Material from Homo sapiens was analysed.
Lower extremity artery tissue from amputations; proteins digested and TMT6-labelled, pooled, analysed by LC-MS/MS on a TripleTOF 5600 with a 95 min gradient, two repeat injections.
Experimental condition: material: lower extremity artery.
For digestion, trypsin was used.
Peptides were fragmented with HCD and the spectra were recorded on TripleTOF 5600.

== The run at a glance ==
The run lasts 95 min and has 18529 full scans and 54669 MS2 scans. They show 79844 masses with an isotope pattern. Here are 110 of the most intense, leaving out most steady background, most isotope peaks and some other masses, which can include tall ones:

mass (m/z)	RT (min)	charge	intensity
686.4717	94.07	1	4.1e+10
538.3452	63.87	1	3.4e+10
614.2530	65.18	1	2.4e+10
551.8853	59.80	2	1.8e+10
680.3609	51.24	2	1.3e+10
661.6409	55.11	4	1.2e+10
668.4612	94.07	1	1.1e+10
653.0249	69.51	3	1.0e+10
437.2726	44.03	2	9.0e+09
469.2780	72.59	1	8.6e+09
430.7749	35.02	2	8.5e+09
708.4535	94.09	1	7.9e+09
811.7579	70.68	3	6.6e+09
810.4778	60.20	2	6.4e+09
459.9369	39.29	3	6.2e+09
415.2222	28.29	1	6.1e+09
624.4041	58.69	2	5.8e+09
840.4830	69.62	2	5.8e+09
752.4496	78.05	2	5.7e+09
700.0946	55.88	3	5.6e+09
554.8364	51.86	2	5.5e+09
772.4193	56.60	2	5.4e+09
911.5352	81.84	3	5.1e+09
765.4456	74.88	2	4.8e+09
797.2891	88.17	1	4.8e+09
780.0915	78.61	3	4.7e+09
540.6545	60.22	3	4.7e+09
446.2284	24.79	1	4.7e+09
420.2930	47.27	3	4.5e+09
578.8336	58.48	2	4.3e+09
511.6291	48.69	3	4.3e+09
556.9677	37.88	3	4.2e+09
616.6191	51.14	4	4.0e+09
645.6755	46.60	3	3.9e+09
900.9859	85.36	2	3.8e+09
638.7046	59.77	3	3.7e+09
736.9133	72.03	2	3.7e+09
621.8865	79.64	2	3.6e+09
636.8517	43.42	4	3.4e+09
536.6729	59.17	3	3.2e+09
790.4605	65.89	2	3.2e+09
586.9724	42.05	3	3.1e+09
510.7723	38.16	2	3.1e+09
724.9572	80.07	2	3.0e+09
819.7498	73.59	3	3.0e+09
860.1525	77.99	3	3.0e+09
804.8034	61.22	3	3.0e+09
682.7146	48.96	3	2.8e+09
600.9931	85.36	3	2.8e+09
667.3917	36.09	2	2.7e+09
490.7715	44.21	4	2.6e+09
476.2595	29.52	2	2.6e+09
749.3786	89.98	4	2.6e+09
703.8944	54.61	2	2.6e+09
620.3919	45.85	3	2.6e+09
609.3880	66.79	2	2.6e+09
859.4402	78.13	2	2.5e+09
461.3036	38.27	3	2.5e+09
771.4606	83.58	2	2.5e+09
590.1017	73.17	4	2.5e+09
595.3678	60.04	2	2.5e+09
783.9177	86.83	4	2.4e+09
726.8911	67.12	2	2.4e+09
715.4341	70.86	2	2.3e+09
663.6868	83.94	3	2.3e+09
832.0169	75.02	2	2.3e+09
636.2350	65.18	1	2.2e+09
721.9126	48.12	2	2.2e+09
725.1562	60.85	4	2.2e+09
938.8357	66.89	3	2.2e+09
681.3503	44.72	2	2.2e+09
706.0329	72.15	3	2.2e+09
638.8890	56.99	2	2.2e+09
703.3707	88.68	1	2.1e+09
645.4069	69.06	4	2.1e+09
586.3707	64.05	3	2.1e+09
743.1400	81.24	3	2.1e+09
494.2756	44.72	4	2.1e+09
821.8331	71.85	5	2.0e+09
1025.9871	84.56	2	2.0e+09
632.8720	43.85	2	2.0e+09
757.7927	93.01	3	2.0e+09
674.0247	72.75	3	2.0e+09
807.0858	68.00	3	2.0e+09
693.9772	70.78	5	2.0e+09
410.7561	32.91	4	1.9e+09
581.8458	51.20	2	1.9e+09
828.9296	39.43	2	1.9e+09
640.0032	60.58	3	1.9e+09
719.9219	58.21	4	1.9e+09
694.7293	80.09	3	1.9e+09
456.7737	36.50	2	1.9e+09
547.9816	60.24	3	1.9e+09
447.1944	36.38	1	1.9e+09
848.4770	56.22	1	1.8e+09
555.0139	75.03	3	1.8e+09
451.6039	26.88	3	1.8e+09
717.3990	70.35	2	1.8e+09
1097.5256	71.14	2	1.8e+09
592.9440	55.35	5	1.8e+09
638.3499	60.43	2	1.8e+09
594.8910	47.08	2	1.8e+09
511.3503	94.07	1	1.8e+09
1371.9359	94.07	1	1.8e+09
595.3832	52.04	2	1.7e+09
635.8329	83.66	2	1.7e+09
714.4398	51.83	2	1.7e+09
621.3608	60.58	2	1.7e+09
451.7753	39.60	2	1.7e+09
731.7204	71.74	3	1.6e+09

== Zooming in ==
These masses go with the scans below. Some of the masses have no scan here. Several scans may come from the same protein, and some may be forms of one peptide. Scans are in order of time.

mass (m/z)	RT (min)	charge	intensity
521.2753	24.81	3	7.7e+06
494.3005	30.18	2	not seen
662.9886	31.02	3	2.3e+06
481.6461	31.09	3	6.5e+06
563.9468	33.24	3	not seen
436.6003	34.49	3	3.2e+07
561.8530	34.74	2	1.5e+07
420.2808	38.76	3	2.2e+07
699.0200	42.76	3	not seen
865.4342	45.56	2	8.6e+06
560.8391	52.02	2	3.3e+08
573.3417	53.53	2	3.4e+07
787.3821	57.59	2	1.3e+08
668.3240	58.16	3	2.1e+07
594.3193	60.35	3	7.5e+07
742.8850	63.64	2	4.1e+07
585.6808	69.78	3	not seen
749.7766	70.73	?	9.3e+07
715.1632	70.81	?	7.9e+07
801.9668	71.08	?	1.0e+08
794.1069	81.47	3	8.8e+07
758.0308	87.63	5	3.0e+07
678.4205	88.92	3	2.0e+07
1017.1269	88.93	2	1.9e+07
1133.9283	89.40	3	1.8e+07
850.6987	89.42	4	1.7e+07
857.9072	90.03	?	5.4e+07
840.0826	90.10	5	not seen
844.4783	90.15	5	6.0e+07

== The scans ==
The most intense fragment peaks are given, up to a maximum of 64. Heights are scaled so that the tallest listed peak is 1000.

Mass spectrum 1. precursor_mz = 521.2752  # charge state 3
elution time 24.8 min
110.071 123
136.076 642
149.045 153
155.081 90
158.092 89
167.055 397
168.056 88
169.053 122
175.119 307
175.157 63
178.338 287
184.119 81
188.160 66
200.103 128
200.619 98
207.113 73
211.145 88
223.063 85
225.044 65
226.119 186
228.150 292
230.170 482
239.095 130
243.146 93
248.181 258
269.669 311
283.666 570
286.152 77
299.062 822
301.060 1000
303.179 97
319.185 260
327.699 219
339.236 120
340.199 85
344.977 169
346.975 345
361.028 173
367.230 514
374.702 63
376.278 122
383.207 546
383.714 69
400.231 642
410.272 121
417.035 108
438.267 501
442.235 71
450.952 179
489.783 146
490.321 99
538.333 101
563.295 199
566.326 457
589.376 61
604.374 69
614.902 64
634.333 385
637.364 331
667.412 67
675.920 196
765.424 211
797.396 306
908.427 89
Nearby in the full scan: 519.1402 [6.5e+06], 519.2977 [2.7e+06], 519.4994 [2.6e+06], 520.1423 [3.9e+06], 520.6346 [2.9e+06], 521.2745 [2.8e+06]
Assignment: [TMT6plex]-HAQAQYAYPGAR
Certainty: very high
Also possible: none found
Protein: Nidogen-2 (NID2, Q14112)
What each peak is:
175.119 y(1)
303.179 y(3)
400.231 y(4)
200.619 y(4)++
563.295 y(5)
634.333 y(6)
797.396 y(7)
367.230 b(1)
184.119 b(1)++
438.267 b(2)
566.326 b(3)
283.666 b(3)++
637.364 b(4)
319.185 b(4)++
765.424 b(5)
158.092 y(1)-NH3
286.152 y(3)-NH3
908.427 y(8)-NH3
374.702 b(5)-NH3++
339.236 a(1)
410.272 a(2)
538.333 a(3)
155.081 int(PG)
200.103 int(AQ)
226.119 int(PGA)
110.071 imm(H)
136.076 imm(Y)
230.170 cleaved tag

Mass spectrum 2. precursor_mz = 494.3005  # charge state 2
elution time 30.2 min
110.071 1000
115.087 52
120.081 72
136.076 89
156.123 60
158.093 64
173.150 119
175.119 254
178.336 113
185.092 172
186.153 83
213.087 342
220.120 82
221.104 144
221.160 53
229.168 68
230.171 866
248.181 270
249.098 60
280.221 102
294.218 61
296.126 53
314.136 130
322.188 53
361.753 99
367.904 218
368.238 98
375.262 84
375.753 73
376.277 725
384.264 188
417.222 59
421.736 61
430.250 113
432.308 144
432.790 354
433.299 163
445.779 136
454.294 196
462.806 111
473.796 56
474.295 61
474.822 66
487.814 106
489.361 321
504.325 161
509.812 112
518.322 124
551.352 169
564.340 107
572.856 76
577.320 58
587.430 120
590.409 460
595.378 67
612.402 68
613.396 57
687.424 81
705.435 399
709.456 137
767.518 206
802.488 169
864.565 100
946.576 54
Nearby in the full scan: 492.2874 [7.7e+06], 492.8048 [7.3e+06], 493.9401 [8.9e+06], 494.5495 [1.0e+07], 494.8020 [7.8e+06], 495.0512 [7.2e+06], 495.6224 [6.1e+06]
Assignment: no reliable match

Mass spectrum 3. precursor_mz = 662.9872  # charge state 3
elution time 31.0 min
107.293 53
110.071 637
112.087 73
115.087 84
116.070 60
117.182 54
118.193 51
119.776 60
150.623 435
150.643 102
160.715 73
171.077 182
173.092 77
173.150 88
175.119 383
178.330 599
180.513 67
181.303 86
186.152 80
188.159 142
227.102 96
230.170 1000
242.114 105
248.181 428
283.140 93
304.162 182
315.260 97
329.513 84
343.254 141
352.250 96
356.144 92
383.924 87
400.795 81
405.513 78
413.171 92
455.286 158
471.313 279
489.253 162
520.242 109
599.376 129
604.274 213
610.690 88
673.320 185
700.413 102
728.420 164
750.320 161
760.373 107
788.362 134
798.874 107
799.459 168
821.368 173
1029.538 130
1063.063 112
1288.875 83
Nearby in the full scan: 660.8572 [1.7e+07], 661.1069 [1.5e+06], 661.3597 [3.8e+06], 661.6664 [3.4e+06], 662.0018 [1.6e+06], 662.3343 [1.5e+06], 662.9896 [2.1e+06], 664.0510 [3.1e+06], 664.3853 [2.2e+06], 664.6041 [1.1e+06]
Assignment: [TMT6plex]-LQQEATEHATESEER
Certainty: high
Also possible: none found
Protein: EMILIN-1 (EMILIN1, Q9Y6C2)
What each peak is:
175.119 y(1)
304.162 y(2)
520.242 y(4)
750.320 y(6)
821.368 y(7)
343.254 b(1)
471.313 b(2)
599.376 b(3)
728.420 b(4)
799.459 b(5)
1029.538 b(7)
315.260 a(1)
110.071 imm(H)
112.087 imm(R-NH3)
230.170 cleaved tag

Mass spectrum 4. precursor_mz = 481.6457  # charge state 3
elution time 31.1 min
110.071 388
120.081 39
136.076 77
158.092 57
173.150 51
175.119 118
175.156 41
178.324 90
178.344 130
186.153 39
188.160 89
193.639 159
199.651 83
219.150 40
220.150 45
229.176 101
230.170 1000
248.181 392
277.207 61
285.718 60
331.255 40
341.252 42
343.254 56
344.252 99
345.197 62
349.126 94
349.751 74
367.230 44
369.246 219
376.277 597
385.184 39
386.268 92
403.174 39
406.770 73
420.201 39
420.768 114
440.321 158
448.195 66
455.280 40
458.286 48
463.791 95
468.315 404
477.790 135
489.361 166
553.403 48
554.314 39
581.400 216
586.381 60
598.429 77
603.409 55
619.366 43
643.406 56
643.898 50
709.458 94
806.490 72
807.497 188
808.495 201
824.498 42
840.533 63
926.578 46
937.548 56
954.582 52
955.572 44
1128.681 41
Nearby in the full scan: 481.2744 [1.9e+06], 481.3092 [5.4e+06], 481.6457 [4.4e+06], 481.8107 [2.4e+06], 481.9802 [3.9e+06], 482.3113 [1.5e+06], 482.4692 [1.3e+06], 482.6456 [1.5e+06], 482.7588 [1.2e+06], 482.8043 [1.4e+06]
Assignment: [TMT6plex]-RVIQNNLK[TMT6plex]
Certainty: very high
Also possible: none found
Protein: Nidogen-2 (NID2, Q14112)
What each peak is:
376.277 y(1)
489.361 y(2)
603.409 y(3)
386.268 b(1)
193.639 b(1)++
598.429 b(3)
840.533 b(5)
420.768 b(5)++
954.582 b(6)
477.790 b(6)++
586.381 y(3)-NH3
468.315 b(2)-NH3
581.400 b(3)-NH3
709.458 b(4)-NH3
937.548 b(6)-NH3
926.578 a(6)
230.170 cleaved tag

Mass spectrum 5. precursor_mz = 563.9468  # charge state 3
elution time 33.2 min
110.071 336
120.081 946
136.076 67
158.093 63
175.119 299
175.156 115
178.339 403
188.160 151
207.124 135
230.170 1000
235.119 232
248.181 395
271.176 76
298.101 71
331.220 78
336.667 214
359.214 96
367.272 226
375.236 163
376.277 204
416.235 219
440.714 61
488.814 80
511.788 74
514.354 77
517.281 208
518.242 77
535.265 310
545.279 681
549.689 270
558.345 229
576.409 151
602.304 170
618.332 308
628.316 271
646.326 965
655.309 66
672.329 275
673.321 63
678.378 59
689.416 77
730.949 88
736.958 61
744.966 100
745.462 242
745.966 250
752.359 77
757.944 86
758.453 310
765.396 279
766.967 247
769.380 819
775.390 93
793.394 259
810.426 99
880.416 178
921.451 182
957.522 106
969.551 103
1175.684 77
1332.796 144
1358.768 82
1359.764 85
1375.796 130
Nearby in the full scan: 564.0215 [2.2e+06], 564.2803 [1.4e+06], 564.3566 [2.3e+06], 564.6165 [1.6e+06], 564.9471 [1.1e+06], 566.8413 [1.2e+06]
Assignment: [TMT6plex]-EGETFQPHC[Carbamidomethyl]SIR
Certainty: very high
Also possible: none found
Protein: CCN family member 5 (CCN5, O76076)
What each peak is:
175.119 y(1)
375.236 y(3)
535.265 y(4)
672.329 y(5)
336.667 y(5)++
769.380 y(6)
359.214 b(1)
416.235 b(2)
545.279 b(3)
646.326 b(4)
793.394 b(5)
921.451 b(6)
158.093 y(1)-NH3
271.176 y(2)-NH3
518.242 y(4)-NH3
752.359 y(6)-NH3
880.416 y(7)-NH3
440.714 y(7)-NH3++
628.316 b(4)-H2O
775.390 b(5)-H2O
331.220 a(1)
517.281 a(3)
618.332 a(4)
765.396 a(5)
207.124 int(PH-CO)
235.119 int(PH)
110.071 imm(H)
120.081 imm(F)
230.170 cleaved tag

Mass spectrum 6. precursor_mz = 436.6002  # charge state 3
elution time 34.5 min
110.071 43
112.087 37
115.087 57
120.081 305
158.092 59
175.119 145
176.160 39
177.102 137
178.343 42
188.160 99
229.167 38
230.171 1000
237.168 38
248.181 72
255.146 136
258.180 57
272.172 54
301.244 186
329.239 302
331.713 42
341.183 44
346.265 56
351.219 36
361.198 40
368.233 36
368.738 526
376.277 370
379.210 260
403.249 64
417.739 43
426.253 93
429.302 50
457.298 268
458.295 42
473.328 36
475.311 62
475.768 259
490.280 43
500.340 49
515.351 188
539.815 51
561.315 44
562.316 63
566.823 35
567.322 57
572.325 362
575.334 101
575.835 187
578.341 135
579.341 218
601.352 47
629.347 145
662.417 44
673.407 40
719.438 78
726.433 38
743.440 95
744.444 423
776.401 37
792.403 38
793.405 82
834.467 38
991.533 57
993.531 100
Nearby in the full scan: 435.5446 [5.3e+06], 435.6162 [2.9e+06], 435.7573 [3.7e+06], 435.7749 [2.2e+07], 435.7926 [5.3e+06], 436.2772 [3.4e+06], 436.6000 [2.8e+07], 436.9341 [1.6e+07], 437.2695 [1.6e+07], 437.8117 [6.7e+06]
Assignment: [TMT6plex]-VQN[Deamidated]GFRK[TMT6plex]
Certainty: very high
Also possible: none found
Protein: Collagen alpha-1(XVIII) chain (COL18A1, P39060)
What each peak is:
376.277 y(1)
368.738 y(4)++
426.253 y(5)++
490.280 y(6)++
329.239 b(1)
457.298 b(2)
572.325 b(3)
629.347 b(4)
515.351 y(2)-NH3
258.180 y(2)-NH3++
662.417 y(3)-NH3
331.713 y(3)-NH3++
719.438 y(4)-NH3
834.467 y(5)-NH3
417.739 y(5)-NH3++
301.244 a(1)
429.302 a(2)
601.352 a(4)
361.198 int(GFR)
112.087 imm(R-NH3)
120.081 imm(F)
230.171 cleaved tag

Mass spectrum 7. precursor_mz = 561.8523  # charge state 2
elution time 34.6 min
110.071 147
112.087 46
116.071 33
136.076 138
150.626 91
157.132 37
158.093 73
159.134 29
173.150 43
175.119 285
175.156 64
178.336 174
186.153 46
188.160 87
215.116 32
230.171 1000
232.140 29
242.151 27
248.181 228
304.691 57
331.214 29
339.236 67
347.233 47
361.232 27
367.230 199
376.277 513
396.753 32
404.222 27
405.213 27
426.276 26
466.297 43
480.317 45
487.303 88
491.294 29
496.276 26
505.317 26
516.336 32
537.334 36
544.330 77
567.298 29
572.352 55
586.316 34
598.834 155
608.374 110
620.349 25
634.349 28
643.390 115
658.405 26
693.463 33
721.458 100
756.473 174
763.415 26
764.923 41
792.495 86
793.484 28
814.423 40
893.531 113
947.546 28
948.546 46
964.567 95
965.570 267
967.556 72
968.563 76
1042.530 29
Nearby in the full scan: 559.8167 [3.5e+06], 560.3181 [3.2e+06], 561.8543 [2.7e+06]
Assignment: [TMT6plex]-HLAGLAVGR
Certainty: very high
Also possible: none found
Protein: EMILIN-1 (EMILIN1, Q9Y6C2)
What each peak is:
175.119 y(1)
232.140 y(2)
572.352 y(6)
643.390 y(7)
756.473 y(8)
367.230 b(1)
480.317 b(2)
608.374 b(4)
304.691 b(4)++
721.458 b(5)
361.232 b(5)++
792.495 b(6)
396.753 b(6)++
158.093 y(1)-NH3
215.116 y(2)-NH3
339.236 a(1)
693.463 a(5)
242.151 int(LAG)
110.071 imm(H)
112.087 imm(R-NH3)
230.171 cleaved tag

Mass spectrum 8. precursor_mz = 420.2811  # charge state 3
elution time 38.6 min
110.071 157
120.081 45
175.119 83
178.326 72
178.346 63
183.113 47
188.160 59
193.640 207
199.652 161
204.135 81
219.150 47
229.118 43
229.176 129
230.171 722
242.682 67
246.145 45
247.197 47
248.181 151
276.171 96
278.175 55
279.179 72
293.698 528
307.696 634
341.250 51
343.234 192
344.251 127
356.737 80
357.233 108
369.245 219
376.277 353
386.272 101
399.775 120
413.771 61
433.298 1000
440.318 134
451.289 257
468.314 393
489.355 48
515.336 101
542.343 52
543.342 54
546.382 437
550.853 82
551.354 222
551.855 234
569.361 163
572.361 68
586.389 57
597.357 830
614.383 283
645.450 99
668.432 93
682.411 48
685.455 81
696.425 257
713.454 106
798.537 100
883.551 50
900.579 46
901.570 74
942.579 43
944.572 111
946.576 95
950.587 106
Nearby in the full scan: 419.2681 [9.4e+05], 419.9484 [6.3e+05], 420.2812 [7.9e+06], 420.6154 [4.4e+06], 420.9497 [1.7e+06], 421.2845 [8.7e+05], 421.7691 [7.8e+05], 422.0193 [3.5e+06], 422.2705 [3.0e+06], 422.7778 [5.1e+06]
Assignment: [TMT6plex]-RVEVLGK[TMT6plex]
Certainty: very high
Also possible: none found
Protein: CCN family member 5 (CCN5, O76076) (or a close relative)
What each peak is:
376.277 y(1)
433.298 y(2)
546.382 y(3)
645.450 y(4)
386.272 b(1)
193.640 b(1)++
614.383 b(3)
307.696 b(3)++
713.454 b(4)
357.233 b(4)++
413.771 b(5)++
883.551 b(6)
468.314 b(2)-NH3
597.357 b(3)-NH3
696.425 b(4)-NH3
586.389 a(3)
685.455 a(4)
229.118 int(VE)
230.171 cleaved tag

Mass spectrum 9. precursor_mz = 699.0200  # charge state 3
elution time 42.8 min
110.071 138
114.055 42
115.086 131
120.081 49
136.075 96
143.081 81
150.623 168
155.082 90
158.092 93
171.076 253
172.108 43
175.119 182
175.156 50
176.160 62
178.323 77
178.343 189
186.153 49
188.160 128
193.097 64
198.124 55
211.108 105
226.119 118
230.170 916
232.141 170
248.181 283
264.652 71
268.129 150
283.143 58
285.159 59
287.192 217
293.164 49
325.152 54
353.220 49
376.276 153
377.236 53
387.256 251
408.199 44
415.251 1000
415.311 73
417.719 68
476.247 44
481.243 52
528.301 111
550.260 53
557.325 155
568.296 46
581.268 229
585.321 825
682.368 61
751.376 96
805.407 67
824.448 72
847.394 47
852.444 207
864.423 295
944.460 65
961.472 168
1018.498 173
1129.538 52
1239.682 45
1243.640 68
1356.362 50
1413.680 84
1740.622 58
Assignment: [TMT6plex]-GQP[Oxidation]GPP[Oxidation]GPQGPP[Oxidation]GIGYEGR
Certainty: moderate
Also possible: none found
Protein: Collagen alpha-1(XVIII) chain (COL18A1, P39060), if the peptide is right
What each peak is:
175.119 y(1)
232.141 y(2)
581.268 y(5)
751.376 y(7)
864.423 y(8)
961.472 y(9)
481.243 y(9)++
1018.498 y(10)
1413.680 y(14)
287.192 b(1)
415.251 b(2)
528.301 b(3)
585.321 b(4)
682.368 b(5)
852.444 b(7)
158.092 y(1)-NH3
847.394 y(8)-NH3
1129.538 y(11)-NH3
568.296 b(4)-NH3
387.256 a(2)
557.325 a(4)
824.448 a(7)
143.081 int(P[Oxidation]G-CO)
155.082 int(GP)
171.076 int(P[Oxidation]G)
198.124 int(PQ-CO)
211.108 int(PP[Oxidation])
226.119 int(PQ)
268.129 int(P[Oxidation]GP)
283.143 int(GPQ)
325.152 int(GPP[Oxidation]G)
550.260 int(PP[Oxidation]GPQG)
136.075 imm(Y)
230.170 cleaved tag

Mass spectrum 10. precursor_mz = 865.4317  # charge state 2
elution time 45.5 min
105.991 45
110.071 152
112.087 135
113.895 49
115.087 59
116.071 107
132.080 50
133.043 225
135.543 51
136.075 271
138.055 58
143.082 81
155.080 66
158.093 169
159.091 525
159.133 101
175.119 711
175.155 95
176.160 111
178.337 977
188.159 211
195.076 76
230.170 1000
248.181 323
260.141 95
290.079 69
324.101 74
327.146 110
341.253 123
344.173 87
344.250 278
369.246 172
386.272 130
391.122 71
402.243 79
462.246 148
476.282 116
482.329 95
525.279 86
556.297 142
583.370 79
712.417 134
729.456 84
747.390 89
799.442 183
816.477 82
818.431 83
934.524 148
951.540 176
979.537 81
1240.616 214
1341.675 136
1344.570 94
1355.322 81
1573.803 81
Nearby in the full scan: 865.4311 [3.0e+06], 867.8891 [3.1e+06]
Assignment: [TMT6plex]-RLTESYC[Carbamidomethyl]ETWR
Certainty: very high
Also possible: none found
Protein: Collagen alpha-1(XVIII) chain (COL18A1, P39060)
What each peak is:
175.119 y(1)
462.246 y(3)
1344.570 y(10)
386.272 b(1)
729.456 b(4)
816.477 b(5)
979.537 b(6)
158.093 y(1)-NH3
344.173 y(2)-NH3
482.329 b(2)-NH3
583.370 b(3)-NH3
712.417 b(4)-NH3
799.442 b(5)-NH3
951.540 a(6)
112.087 imm(R-NH3)
133.043 imm(C(cam))
136.075 imm(Y)
159.091 imm(W)
230.170 cleaved tag

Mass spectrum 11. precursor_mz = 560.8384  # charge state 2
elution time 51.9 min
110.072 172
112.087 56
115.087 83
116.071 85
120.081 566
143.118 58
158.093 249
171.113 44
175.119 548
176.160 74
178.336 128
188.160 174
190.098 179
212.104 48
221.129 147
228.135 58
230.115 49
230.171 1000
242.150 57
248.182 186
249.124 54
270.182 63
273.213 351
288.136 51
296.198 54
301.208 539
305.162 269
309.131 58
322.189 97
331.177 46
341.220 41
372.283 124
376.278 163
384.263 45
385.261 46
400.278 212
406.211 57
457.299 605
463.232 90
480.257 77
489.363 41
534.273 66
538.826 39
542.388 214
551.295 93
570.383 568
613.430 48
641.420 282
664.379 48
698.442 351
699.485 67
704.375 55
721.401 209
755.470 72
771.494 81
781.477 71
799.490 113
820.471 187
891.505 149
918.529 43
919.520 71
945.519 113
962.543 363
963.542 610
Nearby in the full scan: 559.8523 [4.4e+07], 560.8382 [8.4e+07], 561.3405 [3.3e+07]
Assignment: [TMT6plex]-AVGLAGTFR
Certainty: very high
Also possible: none found
Protein: Collagen alpha-1(XVIII) chain (COL18A1, P39060)
What each peak is:
175.119 y(1)
322.189 y(2)
480.257 y(4)
551.295 y(5)
664.379 y(6)
721.401 y(7)
820.471 y(8)
301.208 b(1)
400.278 b(2)
457.299 b(3)
570.383 b(4)
641.420 b(5)
698.442 b(6)
799.490 b(7)
158.093 y(1)-NH3
305.162 y(2)-NH3
406.211 y(3)-NH3
463.232 y(4)-NH3
534.273 y(5)-NH3
704.375 y(7)-NH3
781.477 b(7)-H2O
273.213 a(1)
372.283 a(2)
542.388 a(4)
613.430 a(5)
771.494 a(7)
143.118 int(GL-CO)
171.113 int(GL)
212.104 int(AGT-H2O)
221.129 int(TF-CO)
230.115 int(AGT)
242.150 int(GLA)
249.124 int(TF)
270.182 int(VGL)
341.220 int(VGLA)
112.087 imm(R-NH3)
120.081 imm(F)
230.171 cleaved tag

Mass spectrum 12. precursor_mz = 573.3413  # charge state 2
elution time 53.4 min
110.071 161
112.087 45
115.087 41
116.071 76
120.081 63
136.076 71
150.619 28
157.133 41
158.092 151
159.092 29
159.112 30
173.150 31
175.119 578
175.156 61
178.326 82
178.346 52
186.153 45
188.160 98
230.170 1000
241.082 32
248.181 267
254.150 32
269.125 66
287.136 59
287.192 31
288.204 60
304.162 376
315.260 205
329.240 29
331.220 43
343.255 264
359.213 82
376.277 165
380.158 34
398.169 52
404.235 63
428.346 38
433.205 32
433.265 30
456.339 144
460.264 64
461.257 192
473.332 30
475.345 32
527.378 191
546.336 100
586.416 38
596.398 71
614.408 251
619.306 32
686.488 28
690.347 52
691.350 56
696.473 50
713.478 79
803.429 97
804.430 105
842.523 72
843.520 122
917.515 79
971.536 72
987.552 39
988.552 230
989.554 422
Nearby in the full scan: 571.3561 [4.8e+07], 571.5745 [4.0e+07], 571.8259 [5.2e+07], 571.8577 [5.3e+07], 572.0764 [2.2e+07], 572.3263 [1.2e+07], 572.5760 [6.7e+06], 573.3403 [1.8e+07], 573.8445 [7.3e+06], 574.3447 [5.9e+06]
Assignment: [TMT6plex]-LLASVEER
Certainty: very high
Also possible: none found
Protein: EMILIN-1 (EMILIN1, Q9Y6C2)
What each peak is:
175.119 y(1)
304.162 y(2)
433.205 y(3)
619.306 y(5)
690.347 y(6)
803.429 y(7)
343.255 b(1)
456.339 b(2)
527.378 b(3)
614.408 b(4)
713.478 b(5)
842.523 b(6)
158.092 y(1)-NH3
287.136 y(2)-NH3
596.398 b(4)-H2O
315.260 a(1)
428.346 a(2)
586.416 a(4)
112.087 imm(R-NH3)
230.170 cleaved tag

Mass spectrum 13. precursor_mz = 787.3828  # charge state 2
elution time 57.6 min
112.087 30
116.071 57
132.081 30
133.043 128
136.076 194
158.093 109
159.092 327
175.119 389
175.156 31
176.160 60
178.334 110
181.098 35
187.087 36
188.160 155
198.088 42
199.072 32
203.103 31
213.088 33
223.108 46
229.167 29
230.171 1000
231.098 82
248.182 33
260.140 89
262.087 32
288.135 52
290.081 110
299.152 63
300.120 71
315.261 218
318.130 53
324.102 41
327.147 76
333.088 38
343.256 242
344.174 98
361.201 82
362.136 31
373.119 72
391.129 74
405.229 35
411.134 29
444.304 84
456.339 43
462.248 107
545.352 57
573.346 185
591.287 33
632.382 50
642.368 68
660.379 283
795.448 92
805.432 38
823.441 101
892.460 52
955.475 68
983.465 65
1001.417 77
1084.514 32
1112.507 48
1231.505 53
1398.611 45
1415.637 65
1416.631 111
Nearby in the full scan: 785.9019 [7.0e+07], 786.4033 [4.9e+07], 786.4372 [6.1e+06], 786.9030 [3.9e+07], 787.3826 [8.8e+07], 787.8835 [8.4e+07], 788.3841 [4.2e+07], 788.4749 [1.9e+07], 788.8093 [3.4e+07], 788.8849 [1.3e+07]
Compared with scan 10, this peptide measures about 156.10 Da lighter. Recurring here: that scan's y(1) and y(3). Shifted by that mass: that scan's b(4) to 573.346 (b(3) here), b(5) to 660.379 (b(4) here), b(6) to 823.441 (b(5) here).
Assignment: [TMT6plex]-LTESYC[Carbamidomethyl]ETWR
Certainty: very high
Also possible: none found
Protein: Collagen alpha-1(XVIII) chain (COL18A1, P39060)
What each peak is:
175.119 y(1)
361.201 y(2)
462.248 y(3)
591.287 y(4)
1001.417 y(7)
1231.505 y(9)
343.256 b(1)
444.304 b(2)
573.346 b(3)
660.379 b(4)
823.441 b(5)
983.465 b(6)
1112.507 b(7)
158.093 y(1)-NH3
344.174 y(2)-NH3
642.368 b(4)-H2O
805.432 b(5)-H2O
315.261 a(1)
545.352 a(3)
632.382 a(4)
795.448 a(5)
955.475 a(6)
1084.514 a(7)
203.103 int(TE-CO)
213.088 int(TE-H2O)
231.098 int(TE)
260.140 int(TW-CO)
262.087 int(C[Carbamidomethyl]E-CO)
288.135 int(TW)
290.081 int(C[Carbamidomethyl]E)
300.120 int(TES-H2O)
318.130 int(TES)
324.102 int(YC[Carbamidomethyl])
373.119 int(C[Carbamidomethyl]ET-H2O)
391.129 int(C[Carbamidomethyl]ET)
411.134 int(SYC[Carbamidomethyl])
112.087 imm(R-NH3)
133.043 imm(C(cam))
136.076 imm(Y)
159.092 imm(W)
230.171 cleaved tag

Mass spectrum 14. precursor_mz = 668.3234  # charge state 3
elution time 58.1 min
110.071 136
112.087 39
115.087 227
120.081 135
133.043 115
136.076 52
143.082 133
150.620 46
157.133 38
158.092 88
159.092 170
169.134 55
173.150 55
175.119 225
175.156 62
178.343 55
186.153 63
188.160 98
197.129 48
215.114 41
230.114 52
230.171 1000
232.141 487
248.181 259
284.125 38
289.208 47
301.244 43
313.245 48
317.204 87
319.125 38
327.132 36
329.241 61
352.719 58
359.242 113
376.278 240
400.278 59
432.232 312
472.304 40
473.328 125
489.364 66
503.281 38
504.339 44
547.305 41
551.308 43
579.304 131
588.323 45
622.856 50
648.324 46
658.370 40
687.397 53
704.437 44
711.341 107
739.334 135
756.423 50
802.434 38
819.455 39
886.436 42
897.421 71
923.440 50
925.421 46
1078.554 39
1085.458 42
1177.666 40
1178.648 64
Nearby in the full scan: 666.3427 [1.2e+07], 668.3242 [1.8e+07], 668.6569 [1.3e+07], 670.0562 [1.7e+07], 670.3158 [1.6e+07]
Assignment: [TMT6plex]-SDFC[Carbamidomethyl]WC[Carbamidomethyl]VDK[TMT6plex]DGR
Certainty: very high
Also possible: none found
Protein: Nidogen-2 (NID2, Q14112)
What each peak is:
175.119 y(1)
232.141 y(2)
704.437 y(4)
352.719 y(4)++
819.455 y(5)
1078.554 y(7)
317.204 b(1)
432.232 b(2)
579.304 b(3)
739.334 b(4)
925.421 b(5)
1085.458 b(6)
886.436 b(10)++
158.092 y(1)-NH3
215.114 y(2)-NH3
687.397 y(4)-NH3
802.434 y(5)-NH3
289.208 a(1)
551.308 a(3)
711.341 a(4)
897.421 a(5)
588.323 int(DK[TMT6plex]D)
112.087 imm(R-NH3)
120.081 imm(F)
133.043 imm(C(cam))
159.092 imm(W)
230.171 cleaved tag

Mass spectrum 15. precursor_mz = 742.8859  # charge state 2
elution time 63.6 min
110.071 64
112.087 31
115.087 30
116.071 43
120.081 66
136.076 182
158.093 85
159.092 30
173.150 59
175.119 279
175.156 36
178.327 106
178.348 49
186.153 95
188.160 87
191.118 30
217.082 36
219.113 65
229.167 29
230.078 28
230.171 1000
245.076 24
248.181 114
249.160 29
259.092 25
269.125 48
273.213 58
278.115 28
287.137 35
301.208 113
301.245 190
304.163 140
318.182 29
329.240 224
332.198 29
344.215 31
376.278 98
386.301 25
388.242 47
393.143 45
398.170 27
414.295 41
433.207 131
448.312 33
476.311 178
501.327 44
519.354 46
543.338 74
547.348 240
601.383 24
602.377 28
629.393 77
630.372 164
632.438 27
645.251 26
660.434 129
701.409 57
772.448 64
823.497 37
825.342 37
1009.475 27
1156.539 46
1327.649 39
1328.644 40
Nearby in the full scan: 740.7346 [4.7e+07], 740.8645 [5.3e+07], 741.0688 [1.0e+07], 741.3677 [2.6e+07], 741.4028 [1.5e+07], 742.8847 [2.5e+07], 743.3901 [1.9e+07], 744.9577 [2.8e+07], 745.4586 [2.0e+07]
Assignment: [TMT6plex]-VFALYNDEER
Certainty: very high
Also possible: none found
Protein: Nidogen-2 (NID2, Q14112)
What each peak is:
175.119 y(1)
304.163 y(2)
433.207 y(3)
825.342 y(6)
1156.539 y(9)
329.240 b(1)
476.311 b(2)
547.348 b(3)
660.434 b(4)
823.497 b(5)
158.093 y(1)-NH3
287.137 y(2)-NH3
645.251 y(5)-NH3
301.245 a(1)
448.312 a(2)
519.354 a(3)
632.438 a(4)
332.198 int(FAL)
393.143 int(YND)
112.087 imm(R-NH3)
120.081 imm(F)
136.076 imm(Y)
230.171 cleaved tag

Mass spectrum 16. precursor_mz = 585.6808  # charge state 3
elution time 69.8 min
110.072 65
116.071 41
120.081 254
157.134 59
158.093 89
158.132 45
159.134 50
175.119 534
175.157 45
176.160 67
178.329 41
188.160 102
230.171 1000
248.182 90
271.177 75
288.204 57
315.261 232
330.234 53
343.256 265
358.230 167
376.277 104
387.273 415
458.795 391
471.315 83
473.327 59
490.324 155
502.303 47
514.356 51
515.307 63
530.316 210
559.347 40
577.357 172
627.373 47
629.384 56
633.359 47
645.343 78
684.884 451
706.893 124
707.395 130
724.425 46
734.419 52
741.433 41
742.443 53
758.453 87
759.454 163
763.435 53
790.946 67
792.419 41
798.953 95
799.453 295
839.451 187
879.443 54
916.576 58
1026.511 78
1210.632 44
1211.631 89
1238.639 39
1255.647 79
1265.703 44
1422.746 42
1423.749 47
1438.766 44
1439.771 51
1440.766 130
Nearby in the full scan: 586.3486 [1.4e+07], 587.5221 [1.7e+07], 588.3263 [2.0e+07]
Assignment: [TMT6plex]-IFSFDGK[TMT6plex]DVLR
Certainty: very high
Also possible: none found
Protein: Collagen alpha-1(XVIII) chain (COL18A1, P39060)
What each peak is:
175.119 y(1)
288.204 y(2)
387.273 y(3)
502.303 y(4)
916.576 y(6)
458.795 y(6)++
1265.703 y(9)
633.359 y(9)++
706.893 y(10)++
343.256 b(1)
490.324 b(2)
577.357 b(3)
724.425 b(4)
839.451 b(5)
627.373 b(7)++
684.884 b(8)++
734.419 b(9)++
158.093 y(1)-NH3
271.177 y(2)-NH3
559.347 b(3)-H2O
315.261 a(1)
530.316 int(DGK[TMT6plex])
629.384 int(GK[TMT6plex]DV)
645.343 int(DGK[TMT6plex]D)
120.081 imm(F)
230.171 cleaved tag
707.395 y(10)++ 13C

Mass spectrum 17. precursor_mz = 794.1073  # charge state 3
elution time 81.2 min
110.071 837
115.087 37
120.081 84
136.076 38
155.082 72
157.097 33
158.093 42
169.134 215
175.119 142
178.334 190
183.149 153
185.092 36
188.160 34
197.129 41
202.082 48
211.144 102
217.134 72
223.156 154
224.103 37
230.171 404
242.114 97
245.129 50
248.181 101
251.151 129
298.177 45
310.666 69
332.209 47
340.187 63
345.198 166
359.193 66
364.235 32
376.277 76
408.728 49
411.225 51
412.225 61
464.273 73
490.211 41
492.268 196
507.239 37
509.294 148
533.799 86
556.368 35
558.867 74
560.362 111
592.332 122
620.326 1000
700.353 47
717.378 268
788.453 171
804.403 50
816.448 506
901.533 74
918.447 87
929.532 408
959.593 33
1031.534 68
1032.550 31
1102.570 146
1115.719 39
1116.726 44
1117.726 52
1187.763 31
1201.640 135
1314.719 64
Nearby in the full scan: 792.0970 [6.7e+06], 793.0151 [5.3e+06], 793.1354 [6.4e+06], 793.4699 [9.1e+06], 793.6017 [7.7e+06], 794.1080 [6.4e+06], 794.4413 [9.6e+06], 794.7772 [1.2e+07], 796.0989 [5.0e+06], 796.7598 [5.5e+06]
Assignment: [TMT6plex]-DFQPVLHLVALNSPLSGGMR
Certainty: very high
Also possible: none found
Protein: Collagen alpha-1(XVIII) chain (COL18A1, P39060)
What each peak is:
175.119 y(1)
507.239 y(5)
310.666 y(6)++
359.193 y(7)++
804.403 y(8)
918.447 y(9)
1031.534 y(10)
1102.570 y(11)
1201.640 y(12)
1314.719 y(13)
345.198 b(1)
492.268 b(2)
620.326 b(3)
717.378 b(4)
816.448 b(5)
929.532 b(6)
533.799 b(7)++
158.093 y(1)-NH3
490.211 y(5)-NH3
700.353 b(4)-NH3
464.273 a(2)
592.332 a(3)
788.453 a(5)
901.533 a(6)
157.097 int(SP-CO)
169.134 int(PV-CO)
183.149 int(PL-CO)
185.092 int(SP)
197.129 int(PV)
202.082 int(NS)
211.144 int(PL)
223.156 int(LH-CO)
251.151 int(LH)
298.177 int(SPL)
364.235 int(LHL)
110.071 imm(H)
120.081 imm(F)
230.171 cleaved tag

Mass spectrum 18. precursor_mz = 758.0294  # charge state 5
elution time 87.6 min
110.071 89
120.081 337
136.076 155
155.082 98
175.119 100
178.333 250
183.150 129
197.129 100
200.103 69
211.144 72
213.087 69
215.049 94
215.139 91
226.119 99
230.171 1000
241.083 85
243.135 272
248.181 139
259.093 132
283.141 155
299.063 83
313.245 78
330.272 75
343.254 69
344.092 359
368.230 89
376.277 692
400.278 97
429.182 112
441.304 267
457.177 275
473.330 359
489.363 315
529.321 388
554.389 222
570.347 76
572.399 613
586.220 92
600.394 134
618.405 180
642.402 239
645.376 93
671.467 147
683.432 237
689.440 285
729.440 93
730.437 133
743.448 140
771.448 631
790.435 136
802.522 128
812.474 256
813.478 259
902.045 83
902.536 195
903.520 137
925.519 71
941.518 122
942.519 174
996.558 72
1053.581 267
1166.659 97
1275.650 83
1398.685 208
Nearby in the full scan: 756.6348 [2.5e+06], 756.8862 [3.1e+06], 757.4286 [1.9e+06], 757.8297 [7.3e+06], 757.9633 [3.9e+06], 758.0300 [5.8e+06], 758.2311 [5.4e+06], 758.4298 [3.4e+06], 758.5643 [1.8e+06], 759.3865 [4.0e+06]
Assignment: [TMT6plex]-GLELEPGAGLFVAQAGGADPDK[TMT6plex]FQGVIAELK[TMT6plex] with an M+1 precursor
Certainty: high
Also possible: none found
Protein: Collagen alpha-1(XVIII) chain (COL18A1, P39060)
What each peak is:
376.277 y(1)
489.363 y(2)
618.405 y(3)
689.440 y(4)
802.522 y(5)
902.045 y(12)++
400.278 b(2)
529.321 b(3)
642.402 b(4)
771.448 b(5)
925.519 b(7)
996.558 b(8)
1053.581 b(9)
1166.659 b(10)
600.394 y(3)-H2O
743.448 a(5)
226.119 int(PGA)
283.141 int(PGAG)
570.347 int(PDK[TMT6plex])
120.081 imm(F)
230.171 cleaved tag

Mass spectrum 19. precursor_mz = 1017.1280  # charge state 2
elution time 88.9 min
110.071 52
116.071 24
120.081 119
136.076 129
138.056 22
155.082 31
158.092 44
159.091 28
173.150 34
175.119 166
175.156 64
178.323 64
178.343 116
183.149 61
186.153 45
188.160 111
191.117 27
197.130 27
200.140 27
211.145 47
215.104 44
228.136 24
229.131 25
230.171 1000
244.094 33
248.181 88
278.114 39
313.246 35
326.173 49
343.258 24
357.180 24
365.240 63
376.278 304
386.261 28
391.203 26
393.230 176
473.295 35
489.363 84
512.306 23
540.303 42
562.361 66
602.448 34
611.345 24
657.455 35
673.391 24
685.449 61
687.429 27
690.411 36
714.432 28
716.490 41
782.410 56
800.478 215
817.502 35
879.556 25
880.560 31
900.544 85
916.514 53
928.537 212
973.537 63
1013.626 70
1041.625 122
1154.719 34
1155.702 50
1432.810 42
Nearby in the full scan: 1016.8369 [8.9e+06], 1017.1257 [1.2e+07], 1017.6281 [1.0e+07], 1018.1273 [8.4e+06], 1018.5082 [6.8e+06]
Assignment: [Acetyl]-ATLK[TMT6plex]DQLIYNLLK[TMT6plex]
Certainty: very high
Also possible: none found
Protein: L-lactate dehydrogenase A chain (LDHA, P00338)
What each peak is:
376.278 y(1)
489.363 y(2)
602.448 y(3)
716.490 y(4)
879.556 y(5)
215.104 b(2)
685.449 b(4)
800.478 b(5)
928.537 b(6)
1041.625 b(7)
512.306 b(7)-H2O++
657.455 a(4)
900.544 a(6)
1013.626 a(7)
357.180 int(DQL)
391.203 int(IYN)
687.429 int(TLK[TMT6plex]D)
136.076 imm(Y)
230.171 cleaved tag

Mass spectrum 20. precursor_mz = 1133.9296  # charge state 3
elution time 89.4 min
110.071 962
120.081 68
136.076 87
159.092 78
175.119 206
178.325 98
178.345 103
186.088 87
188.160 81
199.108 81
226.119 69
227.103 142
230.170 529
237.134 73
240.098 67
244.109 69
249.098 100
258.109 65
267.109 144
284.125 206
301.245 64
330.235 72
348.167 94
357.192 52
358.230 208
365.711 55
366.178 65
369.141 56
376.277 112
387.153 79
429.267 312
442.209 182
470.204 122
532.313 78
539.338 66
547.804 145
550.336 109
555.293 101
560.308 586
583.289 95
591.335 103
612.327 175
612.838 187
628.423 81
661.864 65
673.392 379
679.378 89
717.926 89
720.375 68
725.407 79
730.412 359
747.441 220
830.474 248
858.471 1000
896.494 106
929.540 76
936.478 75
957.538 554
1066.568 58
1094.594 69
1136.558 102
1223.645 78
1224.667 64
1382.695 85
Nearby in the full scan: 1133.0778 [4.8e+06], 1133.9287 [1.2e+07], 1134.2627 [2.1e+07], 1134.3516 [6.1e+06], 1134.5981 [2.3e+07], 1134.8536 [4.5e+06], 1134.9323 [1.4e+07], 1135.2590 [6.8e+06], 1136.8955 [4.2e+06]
Assignment: [TMT6plex]-QAMLGQVHEVPEGWLIFVAEQEELYVR
Certainty: very high
Also possible: none found
Protein: Collagen alpha-1(XVIII) chain (COL18A1, P39060)
What each peak is:
175.119 y(1)
550.336 y(4)
679.378 y(5)
936.478 y(7)
1136.558 y(9)
1382.695 y(11)
358.230 b(1)
429.267 b(2)
560.308 b(3)
673.392 b(4)
730.412 b(5)
858.471 b(6)
957.538 b(7)
1094.594 b(8)
547.804 b(8)++
1223.645 b(9)
612.327 b(9)++
661.864 b(10)++
330.235 a(1)
532.313 a(3)
830.474 a(6)
929.540 a(7)
186.088 int(GQ)
199.108 int(PE-CO)
227.103 int(PE)
237.134 int(VH)
240.098 int(EQ-H2O)
244.109 int(GW)
249.098 int(HE-H2O)
258.109 int(EQ)
267.109 int(HE)
284.125 int(PEG)
348.167 int(VHE-H2O)
357.192 int(GWL)
366.178 int(VHE)
369.141 int(EQE-H2O)
387.153 int(EQE)
470.204 int(PEGW)
583.289 int(PEGWL)
110.071 imm(H)
120.081 imm(F)
136.076 imm(Y)
159.092 imm(W)
230.170 cleaved tag

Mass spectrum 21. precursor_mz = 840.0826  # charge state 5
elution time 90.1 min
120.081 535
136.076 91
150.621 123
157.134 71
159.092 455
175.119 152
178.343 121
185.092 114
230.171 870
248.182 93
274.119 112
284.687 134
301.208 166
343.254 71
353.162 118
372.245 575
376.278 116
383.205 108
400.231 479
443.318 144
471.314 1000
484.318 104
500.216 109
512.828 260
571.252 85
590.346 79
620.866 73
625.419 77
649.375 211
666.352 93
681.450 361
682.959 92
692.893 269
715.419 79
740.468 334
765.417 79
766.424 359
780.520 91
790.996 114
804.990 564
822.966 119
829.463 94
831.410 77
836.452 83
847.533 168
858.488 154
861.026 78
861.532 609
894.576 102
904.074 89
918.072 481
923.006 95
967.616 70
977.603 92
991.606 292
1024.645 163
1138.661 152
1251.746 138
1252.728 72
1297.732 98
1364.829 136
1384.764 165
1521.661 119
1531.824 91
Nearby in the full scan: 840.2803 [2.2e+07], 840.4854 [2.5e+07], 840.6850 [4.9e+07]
Assignment: [TMT6plex]-AAVPIVNLK[TMT6plex]DELLFPSWEALFSGSEGPLK[TMT6plex]PGAR
Certainty: very high
Also possible: none found
Protein: Collagen alpha-1(XVIII) chain (COL18A1, P39060)
What each peak is:
175.119 y(1)
400.231 y(4)
967.616 y(7)
484.318 y(7)++
1024.645 y(8)
512.828 y(8)++
620.866 y(10)++
1297.732 y(11)
649.375 y(11)++
1384.764 y(12)
692.893 y(12)++
1531.824 y(13)
766.424 y(13)++
822.966 y(14)++
858.488 y(15)++
923.006 y(16)++
301.208 b(1)
372.245 b(2)
471.314 b(3)
681.450 b(5)
780.520 b(6)
682.959 b(9)++
740.468 b(10)++
804.990 b(11)++
861.532 b(12)++
918.072 b(13)++
991.606 b(14)++
383.205 y(4)-NH3
443.318 a(3)
185.092 int(PS)
274.119 int(SW)
500.216 int(PSWE)
571.252 int(PSWEA)
715.419 int(LK[TMT6plex]DE)
120.081 imm(F)
159.092 imm(W)
230.171 cleaved tag

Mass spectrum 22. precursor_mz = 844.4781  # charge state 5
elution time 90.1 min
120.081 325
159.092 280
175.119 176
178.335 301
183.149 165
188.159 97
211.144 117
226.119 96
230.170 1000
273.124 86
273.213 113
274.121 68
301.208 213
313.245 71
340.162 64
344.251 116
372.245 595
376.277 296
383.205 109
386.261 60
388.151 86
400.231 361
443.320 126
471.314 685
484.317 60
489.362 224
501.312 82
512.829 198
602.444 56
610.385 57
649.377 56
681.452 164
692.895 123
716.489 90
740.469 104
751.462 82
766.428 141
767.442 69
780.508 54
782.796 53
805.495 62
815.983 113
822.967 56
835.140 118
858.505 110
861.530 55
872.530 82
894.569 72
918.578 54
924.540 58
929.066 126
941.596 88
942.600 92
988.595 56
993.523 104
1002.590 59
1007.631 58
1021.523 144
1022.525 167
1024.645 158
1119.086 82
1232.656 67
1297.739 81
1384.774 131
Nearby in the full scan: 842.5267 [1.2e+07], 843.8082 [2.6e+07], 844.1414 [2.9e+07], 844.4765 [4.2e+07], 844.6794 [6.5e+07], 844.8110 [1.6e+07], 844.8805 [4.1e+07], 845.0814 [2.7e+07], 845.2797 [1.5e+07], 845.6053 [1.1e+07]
Compared with scan 21, the neutral mass is about 21.98 Da heavier. The peaks in common include that scan's y(8), y(8)++, y(11), y(11)++, y(12), y(12)++, y(13)++ and y(14)++. Shifted by that mass, divided by the ion's charge: that scan's b(11)++ to 815.983, b(12)++ to 872.530, b(13)++ to 929.066, b(14)++ to 1002.590.
Assignment: [TMT6plex]-AAVPIVNLK[TMT6plex]DELLFPSWEALFSGSEGPLK[TMT6plex]PGAR with a sodium ion in place of a proton (+21.982 Da); the site is not settled
Certainty: high
Also possible: none found
Protein: Collagen alpha-1(XVIII) chain (COL18A1, P39060)
What each peak is:
175.119 y(1)
400.231 y(4)
484.317 y(7)++
1024.645 y(8)
512.829 y(8)++
1297.739 y(11)
649.377 y(11)++
1384.774 y(12)
692.895 y(12)++
766.428 y(13)++
822.967 y(14)++
301.208 b(1)
372.245 b(2)
471.314 b(3)
681.452 b(5)
894.569 b(7)
740.469 b(10)++
815.983 b(11)++
872.530 b(12)++
929.066 b(13)++
1002.590 b(14)++
383.205 y(4)-NH3
273.213 a(1)
344.251 a(2)
443.320 a(3)
183.149 int(PI-CO)
211.144 int(PI)
226.119 int(PGA)
274.121 int(SW)
120.081 imm(F)
159.092 imm(W)
230.170 cleaved tag

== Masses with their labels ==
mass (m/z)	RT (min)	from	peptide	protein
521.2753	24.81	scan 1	[TMT6plex]-HAQAQYAYPGAR	NID2
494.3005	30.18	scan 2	not assigned	-
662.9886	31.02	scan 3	[TMT6plex]-LQQEATEHATESEER	EMILIN1
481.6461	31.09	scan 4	[TMT6plex]-RVIQNNLK[TMT6plex]	NID2
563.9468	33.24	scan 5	[TMT6plex]-EGETFQPHC[Carbamidomethyl]SIR	CCN5
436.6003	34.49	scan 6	[TMT6plex]-VQN[Deamidated]GFRK[TMT6plex]	COL18A1
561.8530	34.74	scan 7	[TMT6plex]-HLAGLAVGR	EMILIN1
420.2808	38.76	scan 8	[TMT6plex]-RVEVLGK[TMT6plex]	CCN5 (or a close relative)
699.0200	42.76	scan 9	[TMT6plex]-GQP[Oxidation]GPP[Oxidation]GPQGPP[Oxidation]GIGYEGR (uncertain)	COL18A1, if the peptide is right
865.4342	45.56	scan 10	[TMT6plex]-RLTESYC[Carbamidomethyl]ETWR	COL18A1
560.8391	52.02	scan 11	[TMT6plex]-AVGLAGTFR	COL18A1
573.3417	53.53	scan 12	[TMT6plex]-LLASVEER	EMILIN1
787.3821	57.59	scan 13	[TMT6plex]-LTESYC[Carbamidomethyl]ETWR	COL18A1
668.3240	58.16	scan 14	[TMT6plex]-SDFC[Carbamidomethyl]WC[Carbamidomethyl]VDK[TMT6plex]DGR	NID2
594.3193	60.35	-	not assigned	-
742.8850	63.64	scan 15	[TMT6plex]-VFALYNDEER	NID2
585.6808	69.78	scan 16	[TMT6plex]-IFSFDGK[TMT6plex]DVLR	COL18A1
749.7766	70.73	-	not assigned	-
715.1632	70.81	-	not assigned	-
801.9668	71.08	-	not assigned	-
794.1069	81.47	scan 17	[TMT6plex]-DFQPVLHLVALNSPLSGGMR	COL18A1
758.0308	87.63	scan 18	[TMT6plex]-GLELEPGAGLFVAQAGGADPDK[TMT6plex]FQGVIAELK[TMT6plex] with an M+1 precursor	COL18A1
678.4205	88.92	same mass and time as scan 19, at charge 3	[Acetyl]-ATLK[TMT6plex]DQLIYNLLK[TMT6plex]	LDHA
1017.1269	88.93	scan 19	[Acetyl]-ATLK[TMT6plex]DQLIYNLLK[TMT6plex]	LDHA
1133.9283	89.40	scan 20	[TMT6plex]-QAMLGQVHEVPEGWLIFVAEQEELYVR	COL18A1
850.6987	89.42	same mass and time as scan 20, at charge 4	[TMT6plex]-QAMLGQVHEVPEGWLIFVAEQEELYVR	COL18A1
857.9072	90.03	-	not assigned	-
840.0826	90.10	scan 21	[TMT6plex]-AAVPIVNLK[TMT6plex]DELLFPSWEALFSGSEGPLK[TMT6plex]PGAR	COL18A1
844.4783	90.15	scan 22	[TMT6plex]-AAVPIVNLK[TMT6plex]DELLFPSWEALFSGSEGPLK[TMT6plex]PGAR and a sodium ion in place of a proton (+21.982 Da), position not fixed by the fragments	COL18A1

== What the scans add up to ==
- Scans 1, 4, 14 and 15: 4 peptides of Nidogen-2 (NID2, Q14112). These scans cover residues 729-738, 946-957, 1058-1069 and 1309-1316 of its 1375 residues.
- Scans 3, 7 and 12: 3 peptides of EMILIN-1 (EMILIN1, Q9Y6C2). These scans cover residues 329-336, 339-347 and 692-706 of its 1016 residues.
- Scans 5 and 8: 2 peptides of CCN family member 5 (CCN5, O76076). These scans cover residues 109-120 and 150-156 of its 250 residues. 1 of the peptides could also come from a close relative.
- Scans 6, 10, 11, 13, 16, 17, 18, 20, 21 and 22: 9 peptides of Collagen alpha-1(XVIII) chain (COL18A1, P39060). These scans cover residues 609-639, 1452-1485, 1576-1595, 1610-1618, 1638-1681 and 1700-1710 of its 1754 residues. Scan 9 may belong here too.